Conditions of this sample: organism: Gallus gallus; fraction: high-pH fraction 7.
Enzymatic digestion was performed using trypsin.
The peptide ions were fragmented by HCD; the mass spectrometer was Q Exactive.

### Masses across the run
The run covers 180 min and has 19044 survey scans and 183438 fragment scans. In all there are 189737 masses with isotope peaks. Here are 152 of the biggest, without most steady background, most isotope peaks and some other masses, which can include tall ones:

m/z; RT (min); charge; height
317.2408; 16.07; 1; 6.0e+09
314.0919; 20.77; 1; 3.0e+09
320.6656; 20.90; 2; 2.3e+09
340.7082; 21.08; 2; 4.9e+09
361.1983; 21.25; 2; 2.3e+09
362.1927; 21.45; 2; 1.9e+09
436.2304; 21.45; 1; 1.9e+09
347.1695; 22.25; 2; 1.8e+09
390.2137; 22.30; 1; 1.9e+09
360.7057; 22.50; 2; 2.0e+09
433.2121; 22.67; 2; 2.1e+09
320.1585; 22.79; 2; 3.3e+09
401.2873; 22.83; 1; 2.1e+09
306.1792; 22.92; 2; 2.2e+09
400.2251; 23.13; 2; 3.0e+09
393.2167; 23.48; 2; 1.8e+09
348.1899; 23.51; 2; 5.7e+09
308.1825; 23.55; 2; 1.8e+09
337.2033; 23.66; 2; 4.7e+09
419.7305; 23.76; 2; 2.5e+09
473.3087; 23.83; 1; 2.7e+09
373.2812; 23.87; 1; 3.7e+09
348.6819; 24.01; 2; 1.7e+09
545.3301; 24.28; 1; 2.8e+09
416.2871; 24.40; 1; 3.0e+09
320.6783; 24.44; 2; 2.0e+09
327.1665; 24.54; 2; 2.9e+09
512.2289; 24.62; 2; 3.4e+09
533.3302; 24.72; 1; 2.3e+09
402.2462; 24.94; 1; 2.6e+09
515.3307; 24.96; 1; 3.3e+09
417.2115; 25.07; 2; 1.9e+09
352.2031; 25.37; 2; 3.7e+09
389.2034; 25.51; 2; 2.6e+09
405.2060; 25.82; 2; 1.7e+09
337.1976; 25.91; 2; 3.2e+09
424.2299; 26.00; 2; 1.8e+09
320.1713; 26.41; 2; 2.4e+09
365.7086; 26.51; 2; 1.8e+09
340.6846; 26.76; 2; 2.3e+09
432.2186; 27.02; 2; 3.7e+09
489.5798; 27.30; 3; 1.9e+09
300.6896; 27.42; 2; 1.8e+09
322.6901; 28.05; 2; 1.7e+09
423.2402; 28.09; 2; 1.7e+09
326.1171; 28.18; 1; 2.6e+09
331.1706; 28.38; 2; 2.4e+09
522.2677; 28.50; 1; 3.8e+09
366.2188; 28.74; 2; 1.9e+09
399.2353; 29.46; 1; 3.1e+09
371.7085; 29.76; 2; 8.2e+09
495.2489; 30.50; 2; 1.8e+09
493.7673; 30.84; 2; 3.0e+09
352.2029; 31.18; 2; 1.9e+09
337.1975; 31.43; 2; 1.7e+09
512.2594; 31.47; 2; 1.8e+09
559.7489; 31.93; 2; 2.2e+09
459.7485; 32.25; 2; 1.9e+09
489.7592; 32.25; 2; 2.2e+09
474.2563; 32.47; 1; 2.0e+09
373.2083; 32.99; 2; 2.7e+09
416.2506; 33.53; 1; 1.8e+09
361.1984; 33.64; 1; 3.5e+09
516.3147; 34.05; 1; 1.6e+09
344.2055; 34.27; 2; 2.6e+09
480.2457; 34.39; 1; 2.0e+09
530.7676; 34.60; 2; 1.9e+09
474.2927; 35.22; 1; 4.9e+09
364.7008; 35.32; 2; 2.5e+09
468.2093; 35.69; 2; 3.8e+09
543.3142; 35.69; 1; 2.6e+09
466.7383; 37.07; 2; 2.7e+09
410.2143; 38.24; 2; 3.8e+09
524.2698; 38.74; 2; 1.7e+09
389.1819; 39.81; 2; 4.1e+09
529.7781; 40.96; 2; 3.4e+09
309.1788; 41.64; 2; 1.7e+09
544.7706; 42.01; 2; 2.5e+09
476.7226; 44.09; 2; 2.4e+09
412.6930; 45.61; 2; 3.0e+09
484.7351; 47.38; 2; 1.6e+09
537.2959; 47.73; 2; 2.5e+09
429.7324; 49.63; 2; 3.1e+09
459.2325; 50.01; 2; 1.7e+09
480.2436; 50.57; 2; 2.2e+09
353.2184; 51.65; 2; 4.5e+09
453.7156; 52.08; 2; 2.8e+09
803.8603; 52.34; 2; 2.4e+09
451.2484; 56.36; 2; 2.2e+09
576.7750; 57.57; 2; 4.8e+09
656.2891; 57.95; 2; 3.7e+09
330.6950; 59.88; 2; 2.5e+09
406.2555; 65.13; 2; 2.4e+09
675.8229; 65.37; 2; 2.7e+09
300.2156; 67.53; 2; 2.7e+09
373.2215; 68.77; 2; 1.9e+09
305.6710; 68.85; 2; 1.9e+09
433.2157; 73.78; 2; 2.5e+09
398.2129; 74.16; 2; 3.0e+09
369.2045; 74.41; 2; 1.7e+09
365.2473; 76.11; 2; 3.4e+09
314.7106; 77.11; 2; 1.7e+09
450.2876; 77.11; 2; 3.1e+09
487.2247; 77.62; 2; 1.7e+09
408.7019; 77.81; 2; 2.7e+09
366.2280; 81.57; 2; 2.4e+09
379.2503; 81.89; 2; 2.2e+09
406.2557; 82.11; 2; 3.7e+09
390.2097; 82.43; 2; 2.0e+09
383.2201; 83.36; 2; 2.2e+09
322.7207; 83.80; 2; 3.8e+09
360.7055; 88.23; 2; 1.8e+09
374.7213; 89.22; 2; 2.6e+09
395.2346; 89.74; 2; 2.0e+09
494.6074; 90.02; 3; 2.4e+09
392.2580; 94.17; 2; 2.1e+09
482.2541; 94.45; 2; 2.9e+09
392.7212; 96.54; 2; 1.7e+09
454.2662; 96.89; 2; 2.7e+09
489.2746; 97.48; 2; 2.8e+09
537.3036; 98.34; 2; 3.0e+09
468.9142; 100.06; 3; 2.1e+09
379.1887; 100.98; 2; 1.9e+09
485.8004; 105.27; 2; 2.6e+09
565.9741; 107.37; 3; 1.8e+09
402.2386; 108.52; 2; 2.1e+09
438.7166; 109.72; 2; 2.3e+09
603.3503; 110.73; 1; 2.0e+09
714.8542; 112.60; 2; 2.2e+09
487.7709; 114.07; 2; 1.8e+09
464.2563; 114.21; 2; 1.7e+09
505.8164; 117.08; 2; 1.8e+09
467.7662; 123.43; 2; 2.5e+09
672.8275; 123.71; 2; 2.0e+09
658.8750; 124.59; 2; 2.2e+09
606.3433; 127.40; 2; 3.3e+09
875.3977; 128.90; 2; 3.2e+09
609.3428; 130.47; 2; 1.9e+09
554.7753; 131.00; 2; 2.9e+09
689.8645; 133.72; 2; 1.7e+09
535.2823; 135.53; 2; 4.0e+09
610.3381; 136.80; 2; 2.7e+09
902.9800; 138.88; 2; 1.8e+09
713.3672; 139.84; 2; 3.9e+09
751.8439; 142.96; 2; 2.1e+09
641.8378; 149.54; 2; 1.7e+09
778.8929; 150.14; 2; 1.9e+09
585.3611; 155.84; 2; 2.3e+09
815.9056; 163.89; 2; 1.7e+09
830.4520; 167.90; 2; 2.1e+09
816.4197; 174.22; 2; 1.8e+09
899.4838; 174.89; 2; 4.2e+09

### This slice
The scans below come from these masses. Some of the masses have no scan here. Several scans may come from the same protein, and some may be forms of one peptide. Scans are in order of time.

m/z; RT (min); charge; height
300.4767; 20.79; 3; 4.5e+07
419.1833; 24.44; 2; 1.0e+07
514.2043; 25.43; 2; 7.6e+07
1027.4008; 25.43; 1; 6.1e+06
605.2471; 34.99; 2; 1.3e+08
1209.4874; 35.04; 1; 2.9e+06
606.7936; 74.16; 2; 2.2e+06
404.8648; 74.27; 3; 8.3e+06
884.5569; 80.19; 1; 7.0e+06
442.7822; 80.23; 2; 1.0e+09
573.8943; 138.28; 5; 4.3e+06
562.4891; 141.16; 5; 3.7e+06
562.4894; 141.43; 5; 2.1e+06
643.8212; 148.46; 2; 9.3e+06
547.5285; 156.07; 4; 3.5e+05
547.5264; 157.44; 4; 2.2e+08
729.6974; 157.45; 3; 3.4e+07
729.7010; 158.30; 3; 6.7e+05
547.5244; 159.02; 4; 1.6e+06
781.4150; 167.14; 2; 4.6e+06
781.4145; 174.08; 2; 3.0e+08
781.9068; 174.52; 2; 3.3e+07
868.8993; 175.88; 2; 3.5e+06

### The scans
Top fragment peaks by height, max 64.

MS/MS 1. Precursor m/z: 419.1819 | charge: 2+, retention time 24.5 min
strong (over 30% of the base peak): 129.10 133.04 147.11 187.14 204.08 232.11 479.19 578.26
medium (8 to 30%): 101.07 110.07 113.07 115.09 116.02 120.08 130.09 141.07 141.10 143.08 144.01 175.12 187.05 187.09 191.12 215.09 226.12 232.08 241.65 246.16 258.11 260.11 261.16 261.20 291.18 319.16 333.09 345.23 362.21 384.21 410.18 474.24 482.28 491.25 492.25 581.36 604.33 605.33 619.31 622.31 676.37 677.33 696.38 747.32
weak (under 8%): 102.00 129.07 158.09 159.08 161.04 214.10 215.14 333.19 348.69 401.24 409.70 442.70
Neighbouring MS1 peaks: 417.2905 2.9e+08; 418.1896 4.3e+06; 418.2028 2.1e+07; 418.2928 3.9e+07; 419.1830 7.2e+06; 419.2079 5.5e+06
Proposed sequence: C(cam)VVC(cam)GDK (prob. 99%)
Protein: Thyroid hormone receptor alpha (THRA, P04625) (or a close relative)
Ion assignments:
129.10,y1-H2O
130.09,y1-NH3
133.04,a1
147.11,y1
232.11,a2
260.11,b2
319.16,y3
333.09,int(C(cam)GD)
410.18,precursor-H2O²⁺
479.19,y4
578.26,y5
677.33,y6

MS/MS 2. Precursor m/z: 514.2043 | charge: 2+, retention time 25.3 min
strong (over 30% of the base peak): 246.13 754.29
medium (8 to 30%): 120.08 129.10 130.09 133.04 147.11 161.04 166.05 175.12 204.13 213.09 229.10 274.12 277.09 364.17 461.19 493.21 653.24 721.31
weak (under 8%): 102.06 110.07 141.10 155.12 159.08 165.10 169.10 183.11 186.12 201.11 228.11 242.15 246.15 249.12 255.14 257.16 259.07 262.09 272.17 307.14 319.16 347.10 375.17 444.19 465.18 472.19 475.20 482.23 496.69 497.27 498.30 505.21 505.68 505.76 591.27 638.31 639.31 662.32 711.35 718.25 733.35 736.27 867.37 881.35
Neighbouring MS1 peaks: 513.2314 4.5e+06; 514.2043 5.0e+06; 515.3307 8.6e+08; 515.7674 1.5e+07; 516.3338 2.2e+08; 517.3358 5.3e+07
Proposed sequence: C(cam)ITC(cam)EGC(cam)K (prob. 99%)
Protein: Thyroid hormone receptor alpha (THRA, P04625) (or a close relative)
Ion assignments:
102.06,Imm-E
129.10,y1-H2O
130.09,y1-NH3
133.04,a1
147.11,y1
246.13,a2
262.09,int(TC(cam))
274.12,b2
307.14,y2
347.10,int(C(cam)EG)
364.17,y3
375.17,b3
475.20,y4-H2O
493.21,y4
653.24,y5
736.27,y6-H2O
754.29,y6
867.37,y7

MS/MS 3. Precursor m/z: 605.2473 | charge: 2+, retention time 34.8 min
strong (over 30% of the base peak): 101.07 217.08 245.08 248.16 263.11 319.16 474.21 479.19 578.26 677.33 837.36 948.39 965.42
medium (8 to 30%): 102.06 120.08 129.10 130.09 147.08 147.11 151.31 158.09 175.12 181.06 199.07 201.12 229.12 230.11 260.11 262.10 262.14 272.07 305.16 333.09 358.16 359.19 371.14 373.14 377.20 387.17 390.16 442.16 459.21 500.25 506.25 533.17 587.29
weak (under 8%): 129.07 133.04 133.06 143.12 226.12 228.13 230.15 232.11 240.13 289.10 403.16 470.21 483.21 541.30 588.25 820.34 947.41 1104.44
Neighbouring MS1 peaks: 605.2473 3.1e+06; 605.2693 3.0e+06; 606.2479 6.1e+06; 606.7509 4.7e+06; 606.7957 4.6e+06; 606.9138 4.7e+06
Against scan 1, the neutral mass is about 372.13 Da heavier. The peaks in common include that scan's y1, y3, y4, y5 and y6.
Proposed sequence: DEQC(cam)VVC(cam)GDK (prob. 99%)
Protein: Thyroid hormone receptor alpha (THRA, P04625)
Ion assignments:
101.07,Imm-Q
102.06,Imm-E
129.10,y1-H2O
130.09,y1-NH3
133.04,Imm-C(cam)
147.11,y1
217.08,a2
232.11,int(C(cam)V-CO)
245.08,b2
260.11,int(C(cam)V)
262.14,y2
289.10,int(QC(cam))
319.16,y3
333.09,int(C(cam)GD)
373.14,b3
474.21,y8-H2O²⁺
479.19,y4
483.21,y8²⁺
533.17,b4
578.26,y5
677.33,y6
820.34,y7-NH3
837.36,y7
947.41,y8-H2O
948.39,y8-NH3
965.42,y8

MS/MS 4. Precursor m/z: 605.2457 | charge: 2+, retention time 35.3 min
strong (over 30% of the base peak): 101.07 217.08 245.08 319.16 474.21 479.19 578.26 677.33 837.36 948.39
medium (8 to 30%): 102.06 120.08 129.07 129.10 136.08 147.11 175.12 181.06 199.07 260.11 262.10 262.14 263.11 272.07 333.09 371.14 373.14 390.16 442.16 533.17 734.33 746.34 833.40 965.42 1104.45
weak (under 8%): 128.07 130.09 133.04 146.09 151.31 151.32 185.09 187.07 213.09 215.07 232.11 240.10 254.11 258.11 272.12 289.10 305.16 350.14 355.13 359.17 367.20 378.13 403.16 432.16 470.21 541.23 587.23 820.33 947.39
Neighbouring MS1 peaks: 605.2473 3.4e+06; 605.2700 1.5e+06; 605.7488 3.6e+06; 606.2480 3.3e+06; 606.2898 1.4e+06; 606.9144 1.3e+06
The same precursor as scan 3. Recurring here: that scan's y1, y2, y3, y4, y5, y6, y7 and y8.
Proposed sequence: DEQC(cam)VVC(cam)GDK (prob. 99%)
Protein: Thyroid hormone receptor alpha (THRA, P04625)
Ion assignments:
101.07,Imm-Q
102.06,Imm-E
129.10,y1-H2O
130.09,y1-NH3
133.04,Imm-C(cam)
147.11,y1
217.08,a2
232.11,int(C(cam)V-CO)
240.10,int(EQ-H2O)
245.08,b2
258.11,int(EQ)
260.11,int(C(cam)V)
262.14,y2
289.10,int(QC(cam))
319.16,y3
333.09,int(C(cam)GD)
355.13,b3-H2O
359.17,int(C(cam)VV)
373.14,b3
432.16,int(VC(cam)GD)
474.21,y8-H2O²⁺
479.19,y4
533.17,b4
578.26,y5
677.33,y6
820.33,y7-NH3
837.36,y7
948.39,y8-NH3
965.42,y8

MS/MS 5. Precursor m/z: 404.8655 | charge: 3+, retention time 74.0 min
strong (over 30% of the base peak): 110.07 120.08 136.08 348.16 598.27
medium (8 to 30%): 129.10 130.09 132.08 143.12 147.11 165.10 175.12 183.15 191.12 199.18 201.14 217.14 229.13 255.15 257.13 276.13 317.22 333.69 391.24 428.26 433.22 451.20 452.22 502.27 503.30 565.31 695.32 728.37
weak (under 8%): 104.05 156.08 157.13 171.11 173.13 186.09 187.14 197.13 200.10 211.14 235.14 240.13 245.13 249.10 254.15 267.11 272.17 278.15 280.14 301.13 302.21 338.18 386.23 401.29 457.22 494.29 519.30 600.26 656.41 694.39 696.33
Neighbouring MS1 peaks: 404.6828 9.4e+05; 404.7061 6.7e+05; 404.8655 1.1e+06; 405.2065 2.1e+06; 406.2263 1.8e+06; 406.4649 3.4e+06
Proposed sequence: AFEHYINYR (prob. 90%)
Protein: Thyroid hormone receptor alpha (THRA, P04625) (or a close relative)
Ion assignments:
110.07,Imm-H
120.08,Imm-F
136.08,Imm-Y
175.12,y1
191.12,a2
338.18,y2
433.22,y6²⁺
452.22,y3
565.31,y4
728.37,y5

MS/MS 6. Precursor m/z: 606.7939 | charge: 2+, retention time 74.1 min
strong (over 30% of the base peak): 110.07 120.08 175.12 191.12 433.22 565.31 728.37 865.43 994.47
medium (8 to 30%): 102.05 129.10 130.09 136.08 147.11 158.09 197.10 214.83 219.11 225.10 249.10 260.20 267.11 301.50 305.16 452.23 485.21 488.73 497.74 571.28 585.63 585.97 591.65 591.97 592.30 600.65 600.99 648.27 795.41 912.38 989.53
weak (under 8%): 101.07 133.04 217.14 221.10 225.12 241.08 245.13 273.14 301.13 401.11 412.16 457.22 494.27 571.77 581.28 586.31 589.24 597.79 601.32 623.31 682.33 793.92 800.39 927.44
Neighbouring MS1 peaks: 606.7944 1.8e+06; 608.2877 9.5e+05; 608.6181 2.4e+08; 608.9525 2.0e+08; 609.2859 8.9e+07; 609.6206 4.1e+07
Same neutral mass as scan 5, at another charge and at about the same time. Recurring here: that scan's y1, y3, y4, y5 and y6²⁺.
Proposed sequence: AFEHYINYR (prob. 99%)
Protein: Thyroid hormone receptor alpha (THRA, P04625) (or a close relative)
Ion assignments:
102.05,Imm-E
110.07,Imm-H
120.08,Imm-F
136.08,Imm-Y
158.09,y1-NH3
175.12,y1
191.12,a2
219.11,b2
249.10,int(EH-H2O)
267.11,int(EH)
301.13,int(HY)
433.22,y6²⁺
452.23,y3
457.22,a4
485.21,b4
488.73,y7-H2O²⁺
497.74,y7²⁺
565.31,y4
571.28,y8²⁺
597.79,precursor-H2O²⁺
728.37,y5
865.43,y6
994.47,y7

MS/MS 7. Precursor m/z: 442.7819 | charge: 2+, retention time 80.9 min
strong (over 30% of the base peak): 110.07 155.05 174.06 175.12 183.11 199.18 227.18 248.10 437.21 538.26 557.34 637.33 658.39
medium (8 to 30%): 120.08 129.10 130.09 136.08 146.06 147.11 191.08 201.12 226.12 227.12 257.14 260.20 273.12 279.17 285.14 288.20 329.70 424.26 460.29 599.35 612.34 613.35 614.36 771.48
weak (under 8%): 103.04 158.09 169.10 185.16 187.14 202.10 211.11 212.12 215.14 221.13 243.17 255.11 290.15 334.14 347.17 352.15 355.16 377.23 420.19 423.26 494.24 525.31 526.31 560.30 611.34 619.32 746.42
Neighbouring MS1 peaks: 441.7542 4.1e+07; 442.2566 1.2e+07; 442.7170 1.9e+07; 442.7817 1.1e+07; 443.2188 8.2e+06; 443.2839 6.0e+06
Proposed sequence: IITPAITR (prob. 98%)
Protein: Thyroid hormone receptor alpha (THRA, P04625) (or a close relative)
Ion assignments:
158.09,y1-NH3
175.12,y1
199.18,a2
227.18,b2
279.17,y5²⁺
329.70,y6²⁺
377.23,y7-H2O²⁺
460.29,y4
557.34,y5
658.39,y6
771.48,y7

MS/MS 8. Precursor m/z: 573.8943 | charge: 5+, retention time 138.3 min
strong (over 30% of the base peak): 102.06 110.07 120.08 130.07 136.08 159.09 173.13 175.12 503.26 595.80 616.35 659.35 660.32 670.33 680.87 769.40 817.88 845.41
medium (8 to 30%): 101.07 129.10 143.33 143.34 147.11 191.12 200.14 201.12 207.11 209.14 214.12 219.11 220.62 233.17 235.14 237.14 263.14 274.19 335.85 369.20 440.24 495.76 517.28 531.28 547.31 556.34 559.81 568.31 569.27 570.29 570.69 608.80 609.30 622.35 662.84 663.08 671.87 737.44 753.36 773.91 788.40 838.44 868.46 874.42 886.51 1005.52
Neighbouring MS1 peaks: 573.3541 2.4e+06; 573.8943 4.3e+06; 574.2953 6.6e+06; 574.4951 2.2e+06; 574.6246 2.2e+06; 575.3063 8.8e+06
Proposed sequence: SLQHRPSPSAEEWELIHVVTEAH(cam)R (prob. 90%)
Protein: Thyroid hormone receptor alpha (THRA, P04625)
Ion assignments:
101.07,Imm-Q
102.06,Imm-E
110.07,Imm-H
159.09,Imm-W
173.13,a2
175.12,y1
201.12,b2
209.14,int(HV-CO)
220.62,y3²⁺
237.14,int(HV)
335.85,y8³⁺
369.20,y2
440.24,y3
495.76,b9²⁺
503.26,y8²⁺
531.28,b10²⁺
559.81,y9²⁺
569.27,y4
570.29,precursor-H2O⁵⁺
595.80,b11²⁺
616.35,y10²⁺
622.35,b5
660.32,b12²⁺
670.33,y5
671.87,y11-H2O²⁺
680.87,y11²⁺
753.36,b13²⁺
769.40,y6
773.91,y12²⁺
817.88,b14²⁺
838.44,y13²⁺
868.46,y7
874.42,b15²⁺
1005.52,y8

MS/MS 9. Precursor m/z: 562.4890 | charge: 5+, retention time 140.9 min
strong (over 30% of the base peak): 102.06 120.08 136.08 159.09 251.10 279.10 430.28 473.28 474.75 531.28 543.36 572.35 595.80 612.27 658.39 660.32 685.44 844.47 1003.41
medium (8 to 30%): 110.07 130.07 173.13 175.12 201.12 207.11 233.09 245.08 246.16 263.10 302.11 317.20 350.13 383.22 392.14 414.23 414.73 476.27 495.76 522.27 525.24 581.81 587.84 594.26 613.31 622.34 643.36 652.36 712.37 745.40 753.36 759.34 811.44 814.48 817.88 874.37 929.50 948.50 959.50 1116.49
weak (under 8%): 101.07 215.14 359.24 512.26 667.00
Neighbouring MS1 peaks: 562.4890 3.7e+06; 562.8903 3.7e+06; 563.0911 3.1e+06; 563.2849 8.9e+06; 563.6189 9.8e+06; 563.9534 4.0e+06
Against scan 8, this peptide measures about 57.03 Da lighter. Recurring here: scan 8's b5, b9²⁺, b10²⁺, b11²⁺, b12²⁺, b13²⁺, b14²⁺ and y1. Moved by the same mass: that scan's y3 to 383.22, y4 to 512.26, y5 to 613.31, y6 to 712.37, y7 to 811.44.
Proposed sequence: SLQHRPSPSAEEWELIHVVTEAHR (prob. 99%)
Protein: Thyroid hormone receptor alpha (THRA, P04625)
Ion assignments:
101.07,Imm-Q
102.06,Imm-E
110.07,Imm-H
159.09,Imm-W
173.13,a2
175.12,y1
201.12,b2
383.22,y3
474.75,y8²⁺
495.76,b9²⁺
512.26,y4
522.27,b10-H2O²⁺
531.28,b10²⁺
587.84,y10²⁺
595.80,b11²⁺
613.31,y5
622.34,b5
643.36,y11-H2O²⁺
652.36,y11²⁺
660.32,b12²⁺
712.37,y6
745.40,y12²⁺
753.36,b13²⁺
811.44,y7
817.88,b14²⁺
948.50,y8
Likely also present: YDWDLLAAR/2 at m/z 561.78, with y2 246.16, b2 279.10, y3 317.20, y4 430.28, y5 543.36, y6 658.39, y7 844.47, y8 959.50

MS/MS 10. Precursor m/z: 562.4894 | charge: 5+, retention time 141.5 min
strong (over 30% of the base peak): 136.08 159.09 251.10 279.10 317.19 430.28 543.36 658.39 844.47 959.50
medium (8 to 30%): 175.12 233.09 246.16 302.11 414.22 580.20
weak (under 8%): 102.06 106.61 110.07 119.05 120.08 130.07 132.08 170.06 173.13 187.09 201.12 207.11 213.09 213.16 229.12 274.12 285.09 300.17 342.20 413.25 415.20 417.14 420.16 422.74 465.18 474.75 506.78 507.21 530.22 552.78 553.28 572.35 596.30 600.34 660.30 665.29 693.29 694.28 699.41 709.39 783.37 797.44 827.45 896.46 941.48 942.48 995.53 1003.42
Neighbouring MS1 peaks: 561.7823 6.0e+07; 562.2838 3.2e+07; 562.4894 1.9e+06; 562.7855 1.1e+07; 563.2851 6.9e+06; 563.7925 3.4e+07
Same precursor as scan 9. Recurring here: scan 9's b2, y1 and y8²⁺.
Proposed sequence: SLQHRPSPSAEEWELIHVVTEAHR (prob. 60%)
Protein: Thyroid hormone receptor alpha (THRA, P04625), if the peptide is right
Ion assignments:
102.06,Imm-E
110.07,Imm-H
159.09,Imm-W
173.13,a2
175.12,y1
201.12,b2
474.75,y8²⁺
Likely also present: YDWDLLAAR/2 at m/z 561.78, with y2 246.16, b2 279.10, y3 317.19, y4 430.28, b3 465.18, y5 543.36, b4 580.20, y6 658.39, b5 693.29, y7 844.47, y8 959.50

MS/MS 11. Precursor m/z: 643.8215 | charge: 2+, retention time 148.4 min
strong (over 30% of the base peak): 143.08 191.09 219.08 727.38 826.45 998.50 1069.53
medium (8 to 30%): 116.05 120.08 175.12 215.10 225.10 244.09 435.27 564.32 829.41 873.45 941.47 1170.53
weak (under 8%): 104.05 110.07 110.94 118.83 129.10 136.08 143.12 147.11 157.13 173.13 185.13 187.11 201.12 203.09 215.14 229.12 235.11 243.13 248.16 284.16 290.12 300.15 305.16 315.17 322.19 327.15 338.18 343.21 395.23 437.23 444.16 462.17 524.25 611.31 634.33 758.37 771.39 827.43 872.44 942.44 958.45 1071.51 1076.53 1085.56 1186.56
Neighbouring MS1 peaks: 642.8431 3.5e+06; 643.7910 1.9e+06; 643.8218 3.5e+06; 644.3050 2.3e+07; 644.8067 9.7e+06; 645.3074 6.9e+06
Proposed sequence: VDLEAFSEFTK picked at isotope +1 (prob. 90%)
Protein: Thyroid hormone receptor alpha (THRA, P04625) (or a close relative)
Ion assignments:
120.08,Imm-F
129.10,y1-H2O
147.11,y1
187.11,a2
215.10,b2
248.16,y2
395.23,y3
611.31,y5
758.37,y6
829.41,y7
958.45,y8
1186.56,y10

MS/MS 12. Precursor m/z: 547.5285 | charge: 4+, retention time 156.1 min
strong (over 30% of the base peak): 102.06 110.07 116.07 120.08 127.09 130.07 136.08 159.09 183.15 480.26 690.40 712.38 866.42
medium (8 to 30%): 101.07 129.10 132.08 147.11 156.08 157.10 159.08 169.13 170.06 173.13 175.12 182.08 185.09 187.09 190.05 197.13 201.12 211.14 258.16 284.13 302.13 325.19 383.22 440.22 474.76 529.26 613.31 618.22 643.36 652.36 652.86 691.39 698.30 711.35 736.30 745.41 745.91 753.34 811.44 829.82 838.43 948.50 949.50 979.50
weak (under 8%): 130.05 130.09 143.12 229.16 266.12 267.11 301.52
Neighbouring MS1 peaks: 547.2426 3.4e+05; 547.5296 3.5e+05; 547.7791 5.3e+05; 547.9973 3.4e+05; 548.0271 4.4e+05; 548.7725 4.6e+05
Compared with scan 9, this peptide measures about 621.32 Da lighter. Shared peaks include that scan's y3, y5, y6, y7, y8, y8²⁺, y11²⁺ and y12²⁺.
Proposed sequence: PSPSAEEWELIHVVTEAHR (prob. 99%)
Protein: Thyroid hormone receptor alpha (THRA, P04625)
Ion assignments:
102.06,Imm-E
110.07,Imm-H
157.10,a2
159.09,Imm-W
175.12,y1
185.09,b2
284.13,int(TEA-H2O)
302.13,int(TEA)
383.22,y3
440.22,b5
474.76,y8²⁺
613.31,y5
643.36,y11-H2O²⁺
652.36,y11²⁺
698.30,b7
712.38,y6
745.41,y12²⁺
745.91,y12²⁺ isotope
811.44,y7
948.50,y8
949.50,y8 isotope

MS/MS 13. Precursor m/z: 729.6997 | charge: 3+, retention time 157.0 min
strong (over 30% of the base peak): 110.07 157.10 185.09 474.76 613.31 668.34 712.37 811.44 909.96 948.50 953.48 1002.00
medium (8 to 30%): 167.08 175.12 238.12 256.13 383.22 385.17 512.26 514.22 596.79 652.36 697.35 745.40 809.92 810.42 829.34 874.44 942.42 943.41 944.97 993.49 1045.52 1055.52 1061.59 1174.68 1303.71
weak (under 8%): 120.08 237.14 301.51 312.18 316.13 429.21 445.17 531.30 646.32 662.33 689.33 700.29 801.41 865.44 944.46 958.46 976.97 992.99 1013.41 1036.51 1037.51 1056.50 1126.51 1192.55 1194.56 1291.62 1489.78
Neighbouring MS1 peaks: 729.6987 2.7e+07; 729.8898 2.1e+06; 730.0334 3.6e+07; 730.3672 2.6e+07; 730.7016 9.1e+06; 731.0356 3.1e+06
Same neutral mass as scan 12, at another charge. Recurring here: scan 12's y3, y5, y6, y7, y8, y8²⁺, y11²⁺ and y12²⁺.
Proposed sequence: PSPSAEEWELIHVVTEAHR (prob. 99%)
Protein: Thyroid hormone receptor alpha (THRA, P04625)
Ion assignments:
110.07,Imm-H
157.10,a2
167.08,b2-H2O
175.12,y1
185.09,b2
237.14,int(HV)
238.12,int(PSA-H2O)
256.13,int(PSA)
312.18,y2
316.13,int(EW)
383.22,y3
385.17,int(PSAE)
429.21,int(WEL)
445.17,int(EEW)
474.76,y8²⁺
512.26,y4
514.22,int(PSAEE)
531.30,y9²⁺
613.31,y5
652.36,y11²⁺
668.34,y17³⁺
697.35,y18³⁺
700.29,int(PSAEEW)
712.37,y6
745.40,y12²⁺
801.41,y13-NH3²⁺
809.92,y13²⁺
810.42,y13²⁺ isotope
811.44,y7
865.44,y14-H2O²⁺
874.44,y14²⁺
909.96,y15²⁺
944.97,y16-NH3²⁺
948.50,y8
953.48,y16²⁺
992.99,y17-H2O²⁺
993.49,y17-NH3²⁺
1002.00,y17²⁺
1013.41,b9
1036.51,y18-H2O²⁺
1045.52,y18²⁺
1061.59,y9
1126.51,b10
1174.68,y10
1303.71,y11
1489.78,y12

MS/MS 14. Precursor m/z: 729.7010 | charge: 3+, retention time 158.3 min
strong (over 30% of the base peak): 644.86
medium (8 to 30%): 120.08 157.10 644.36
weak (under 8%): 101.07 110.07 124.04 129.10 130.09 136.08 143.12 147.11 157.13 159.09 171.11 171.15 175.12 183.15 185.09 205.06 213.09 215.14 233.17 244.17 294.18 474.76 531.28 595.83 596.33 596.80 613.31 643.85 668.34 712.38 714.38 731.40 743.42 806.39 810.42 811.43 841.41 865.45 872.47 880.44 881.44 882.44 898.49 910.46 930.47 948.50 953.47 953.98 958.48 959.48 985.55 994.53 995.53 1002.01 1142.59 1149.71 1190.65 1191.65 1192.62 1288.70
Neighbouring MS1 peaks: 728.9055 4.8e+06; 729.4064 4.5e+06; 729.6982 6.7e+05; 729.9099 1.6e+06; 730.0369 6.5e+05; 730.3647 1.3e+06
The same neutral mass as scan 12, in a different charge state, but 2 min later. Recurring here: that scan's b2, y1, y5, y6, y7, y8 and y8²⁺.
Proposed sequence: PSPSAEEWELIHVVTEAHR (prob. 90%)
Protein: Thyroid hormone receptor alpha (THRA, P04625)
Ion assignments:
110.07,Imm-H
157.10,a2
159.09,Imm-W
175.12,y1
185.09,b2
474.76,y8²⁺
613.31,y5
643.85,y11-NH3²⁺
668.34,y17³⁺
712.38,y6
811.43,y7
865.45,y14-H2O²⁺
930.47,y8-H2O
948.50,y8
953.47,y16²⁺
953.98,y16²⁺ isotope
1002.01,y17²⁺

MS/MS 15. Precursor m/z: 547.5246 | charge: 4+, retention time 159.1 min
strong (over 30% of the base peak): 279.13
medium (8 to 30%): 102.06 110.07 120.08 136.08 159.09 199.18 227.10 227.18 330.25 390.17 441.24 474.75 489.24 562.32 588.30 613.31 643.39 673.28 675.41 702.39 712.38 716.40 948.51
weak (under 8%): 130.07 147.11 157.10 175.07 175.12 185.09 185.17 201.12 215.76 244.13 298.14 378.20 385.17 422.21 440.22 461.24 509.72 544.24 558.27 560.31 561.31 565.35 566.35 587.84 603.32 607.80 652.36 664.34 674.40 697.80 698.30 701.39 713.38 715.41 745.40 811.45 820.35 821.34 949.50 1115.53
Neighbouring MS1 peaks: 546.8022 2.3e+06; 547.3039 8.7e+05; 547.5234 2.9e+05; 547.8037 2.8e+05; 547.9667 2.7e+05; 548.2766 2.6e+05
The same neutral mass as scan 13, in a different charge state, but 2 min later. The peaks in common include scan 13's y1, y5, y6, y7, y8, y8²⁺, y11²⁺ and y12²⁺.
Proposed sequence: PSPSAEEWELIHVVTEAHR (prob. 99%)
Protein: Thyroid hormone receptor alpha (THRA, P04625)
Ion assignments:
102.06,Imm-E
110.07,Imm-H
157.10,a2
159.09,Imm-W
175.12,y1
185.09,b2
422.21,b5-H2O
440.22,b5
474.75,y8²⁺
587.84,y10²⁺
613.31,y5
652.36,y11²⁺
698.30,b7
712.38,y6
745.40,y12²⁺
811.45,y7
948.51,y8

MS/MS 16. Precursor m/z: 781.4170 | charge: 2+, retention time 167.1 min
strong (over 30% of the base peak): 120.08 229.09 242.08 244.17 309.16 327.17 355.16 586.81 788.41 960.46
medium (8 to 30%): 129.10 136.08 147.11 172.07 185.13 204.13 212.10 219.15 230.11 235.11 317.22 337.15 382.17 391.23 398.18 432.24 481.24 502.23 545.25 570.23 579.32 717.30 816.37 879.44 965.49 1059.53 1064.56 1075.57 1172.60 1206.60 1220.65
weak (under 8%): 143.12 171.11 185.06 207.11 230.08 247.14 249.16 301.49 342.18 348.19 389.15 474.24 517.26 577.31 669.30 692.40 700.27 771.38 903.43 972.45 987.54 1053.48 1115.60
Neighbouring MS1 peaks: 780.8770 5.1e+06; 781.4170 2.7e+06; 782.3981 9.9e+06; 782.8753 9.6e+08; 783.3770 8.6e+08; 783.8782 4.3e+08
Proposed sequence: NGGLGVVSDAIFDLGK (prob. 99%)
Protein: Thyroid hormone receptor alpha (THRA, P04625) (or a close relative)
Ion assignments:
120.08,Imm-F
129.10,y1-H2O
147.11,y1
172.07,b2
204.13,y2
229.09,b3
317.22,y3
342.18,b4
382.17,b5-NH3
432.24,y4
481.24,b6-NH3
579.32,y5
692.40,y6
965.49,y9
1064.56,y10
1220.65,y12

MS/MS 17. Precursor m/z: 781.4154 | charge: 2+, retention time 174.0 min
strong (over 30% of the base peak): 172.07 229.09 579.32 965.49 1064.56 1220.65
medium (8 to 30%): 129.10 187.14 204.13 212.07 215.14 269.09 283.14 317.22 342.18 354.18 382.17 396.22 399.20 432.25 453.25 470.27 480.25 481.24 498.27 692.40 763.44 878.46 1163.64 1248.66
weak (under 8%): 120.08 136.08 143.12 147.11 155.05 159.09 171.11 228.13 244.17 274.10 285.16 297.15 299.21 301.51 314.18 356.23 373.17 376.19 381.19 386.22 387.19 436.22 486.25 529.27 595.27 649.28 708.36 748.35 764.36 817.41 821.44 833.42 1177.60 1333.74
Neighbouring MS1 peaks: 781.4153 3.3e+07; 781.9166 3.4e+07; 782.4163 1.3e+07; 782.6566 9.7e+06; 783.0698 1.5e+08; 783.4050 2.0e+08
The same precursor as scan 16, but 7 min later. The peaks in common include scan 16's y2, y3, y4, y5, y6, y9, y10 and y12.
Proposed sequence: NGGLGVVSDAIFDLGK (prob. 99%)
Protein: Thyroid hormone receptor alpha (THRA, P04625) (or a close relative)
Ion assignments:
120.08,Imm-F
129.10,y1-H2O
143.12,int(GL-CO)
147.11,y1
155.05,b2-NH3
171.11,int(GL)
172.07,b2
204.13,y2
212.07,b3-NH3
228.13,int(GGL)
229.09,b3
274.10,int(SDA)
285.16,int(GGLG)
299.21,y3-H2O
314.18,a4
317.22,y3
342.18,b4
373.17,int(VSDA)
376.19,int(IFD)
381.19,b5-H2O
382.17,b5-NH3
387.19,int(SDAI)
399.20,b5
432.25,y4
470.27,a6
480.25,b6-H2O
481.24,b6-NH3
498.27,b6
579.32,y5
692.40,y6
763.44,y7
878.46,y8
965.49,y9
1064.56,y10
1163.64,y11
1220.65,y12
1333.74,y13

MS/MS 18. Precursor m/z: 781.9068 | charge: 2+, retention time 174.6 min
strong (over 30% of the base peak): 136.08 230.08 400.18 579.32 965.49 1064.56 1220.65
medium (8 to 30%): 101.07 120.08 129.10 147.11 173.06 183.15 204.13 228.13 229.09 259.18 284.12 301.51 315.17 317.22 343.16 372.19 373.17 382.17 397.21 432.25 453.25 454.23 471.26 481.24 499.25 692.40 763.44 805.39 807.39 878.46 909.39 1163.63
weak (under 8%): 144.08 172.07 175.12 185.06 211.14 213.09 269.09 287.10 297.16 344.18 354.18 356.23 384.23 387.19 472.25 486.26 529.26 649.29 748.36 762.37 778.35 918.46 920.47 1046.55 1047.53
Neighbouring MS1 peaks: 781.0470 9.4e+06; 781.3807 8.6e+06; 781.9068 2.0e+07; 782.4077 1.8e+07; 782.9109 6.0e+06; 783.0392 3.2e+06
Against scan 16, the neutral mass is about 0.98 Da heavier. Recurring here: scan 16's y2, y3, y4, y5, y6, y9, y10 and y12. Shifted by that mass: scan 16's b2 to 173.06, b3 to 230.08, b4 to 343.16.
Proposed sequence: N(deam)GGLGVVSDAIFDLGK (prob. 98%)
Protein: Thyroid hormone receptor alpha (THRA, P04625) (or a close relative)
Ion assignments:
120.08,Imm-F
129.10,y1-H2O
147.11,y1
173.06,b2
204.13,y2
228.13,int(GGL)
230.08,b3
315.17,a4
317.22,y3
343.16,b4
372.19,a5
373.17,int(VSDA)
382.17,b5-H2O
387.19,int(SDAI)
400.18,b5
432.25,y4
471.26,a6
481.24,b6-H2O
499.25,b6
579.32,y5
692.40,y6
763.44,y7
878.46,y8
965.49,y9
1046.55,y10-H2O
1047.53,y10-NH3
1064.56,y10
1163.63,y11
1220.65,y12

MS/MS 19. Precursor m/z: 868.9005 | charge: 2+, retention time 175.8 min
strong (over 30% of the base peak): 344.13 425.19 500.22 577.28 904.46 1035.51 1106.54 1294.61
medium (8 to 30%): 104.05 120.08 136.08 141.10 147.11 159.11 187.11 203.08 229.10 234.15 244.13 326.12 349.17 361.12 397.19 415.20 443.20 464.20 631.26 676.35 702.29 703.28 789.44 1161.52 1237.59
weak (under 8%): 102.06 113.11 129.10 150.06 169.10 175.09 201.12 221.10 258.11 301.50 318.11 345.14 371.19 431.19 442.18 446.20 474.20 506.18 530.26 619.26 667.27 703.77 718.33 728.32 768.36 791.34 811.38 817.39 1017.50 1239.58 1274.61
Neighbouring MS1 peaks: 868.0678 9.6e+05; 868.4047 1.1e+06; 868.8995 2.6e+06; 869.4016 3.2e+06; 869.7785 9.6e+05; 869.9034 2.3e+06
Proposed sequence: C(pyrocam)ISVGMAMDLVLDDSK (prob. 70%)
Protein: Thyroid hormone receptor alpha (THRA, P04625) (or a close relative), if the peptide is right
Ion assignments:
104.05,Imm-M
129.10,y1-H2O
147.11,y1
159.11,int(SV-CO)
169.10,int(SV-H2O)
175.09,int(MA-CO)
187.11,int(SV)
201.12,int(IS)
203.08,int(MA)
229.10,a2
234.15,y2
244.13,int(SVG)
318.11,int(AMD)
326.12,b3-H2O
344.13,b3
349.17,y3
415.20,a4
425.19,b4-H2O
443.20,b4
464.20,y4
500.22,b5
577.28,y5
631.26,b6
676.35,y6
702.29,b7
789.44,y7
904.46,y8
1017.50,y9-H2O
1035.51,y9
1106.54,y10
1237.59,y11
1294.61,y12

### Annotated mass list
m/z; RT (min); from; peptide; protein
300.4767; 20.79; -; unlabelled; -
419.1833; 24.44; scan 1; C(cam)VVC(cam)GDK; THRA (or a close relative)
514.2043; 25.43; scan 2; C(cam)ITC(cam)EGC(cam)K; THRA (or a close relative)
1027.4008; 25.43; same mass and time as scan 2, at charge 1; C(cam)ITC(cam)EGC(cam)K; THRA (or a close relative)
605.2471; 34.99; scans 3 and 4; DEQC(cam)VVC(cam)GDK; THRA
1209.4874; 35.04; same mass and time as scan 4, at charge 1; DEQC(cam)VVC(cam)GDK; THRA
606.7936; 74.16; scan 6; AFEHYINYR; THRA (or a close relative)
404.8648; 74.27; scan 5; AFEHYINYR; THRA (or a close relative)
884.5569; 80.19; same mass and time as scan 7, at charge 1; IITPAITR; THRA (or a close relative)
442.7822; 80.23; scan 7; IITPAITR; THRA (or a close relative)
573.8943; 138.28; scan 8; SLQHRPSPSAEEWELIHVVTEAH(cam)R; THRA
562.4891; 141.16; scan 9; SLQHRPSPSAEEWELIHVVTEAHR; THRA
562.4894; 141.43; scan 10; SLQHRPSPSAEEWELIHVVTEAHR (uncertain); THRA, if the peptide is right
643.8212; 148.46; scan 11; VDLEAFSEFTK picked at isotope +1; THRA (or a close relative)
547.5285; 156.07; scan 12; PSPSAEEWELIHVVTEAHR; THRA
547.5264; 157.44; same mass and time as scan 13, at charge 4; PSPSAEEWELIHVVTEAHR; THRA
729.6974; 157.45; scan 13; PSPSAEEWELIHVVTEAHR; THRA
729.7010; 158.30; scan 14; PSPSAEEWELIHVVTEAHR; THRA
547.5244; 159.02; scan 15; PSPSAEEWELIHVVTEAHR; THRA
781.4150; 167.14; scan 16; NGGLGVVSDAIFDLGK; THRA (or a close relative)
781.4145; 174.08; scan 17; NGGLGVVSDAIFDLGK; THRA (or a close relative)
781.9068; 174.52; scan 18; N(deam)GGLGVVSDAIFDLGK; THRA (or a close relative)
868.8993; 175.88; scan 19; C(pyrocam)ISVGMAMDLVLDDSK (uncertain); THRA (or a close relative), if the peptide is right

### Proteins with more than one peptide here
- Scans 1, 2, 3, 4, 5, 6, 7, 8, 9, 11, 12, 13, 14, 15, 16, 17 and 18: 9 peptides of Thyroid hormone receptor alpha (THRA, P04625). These scans cover residues 48-57, 65-72, 151-174, 208-226, 287-302 and 346-354 of its 408 residues. 6 of the peptides could also come from a close relative. Scans 10 and 19 may belong here too.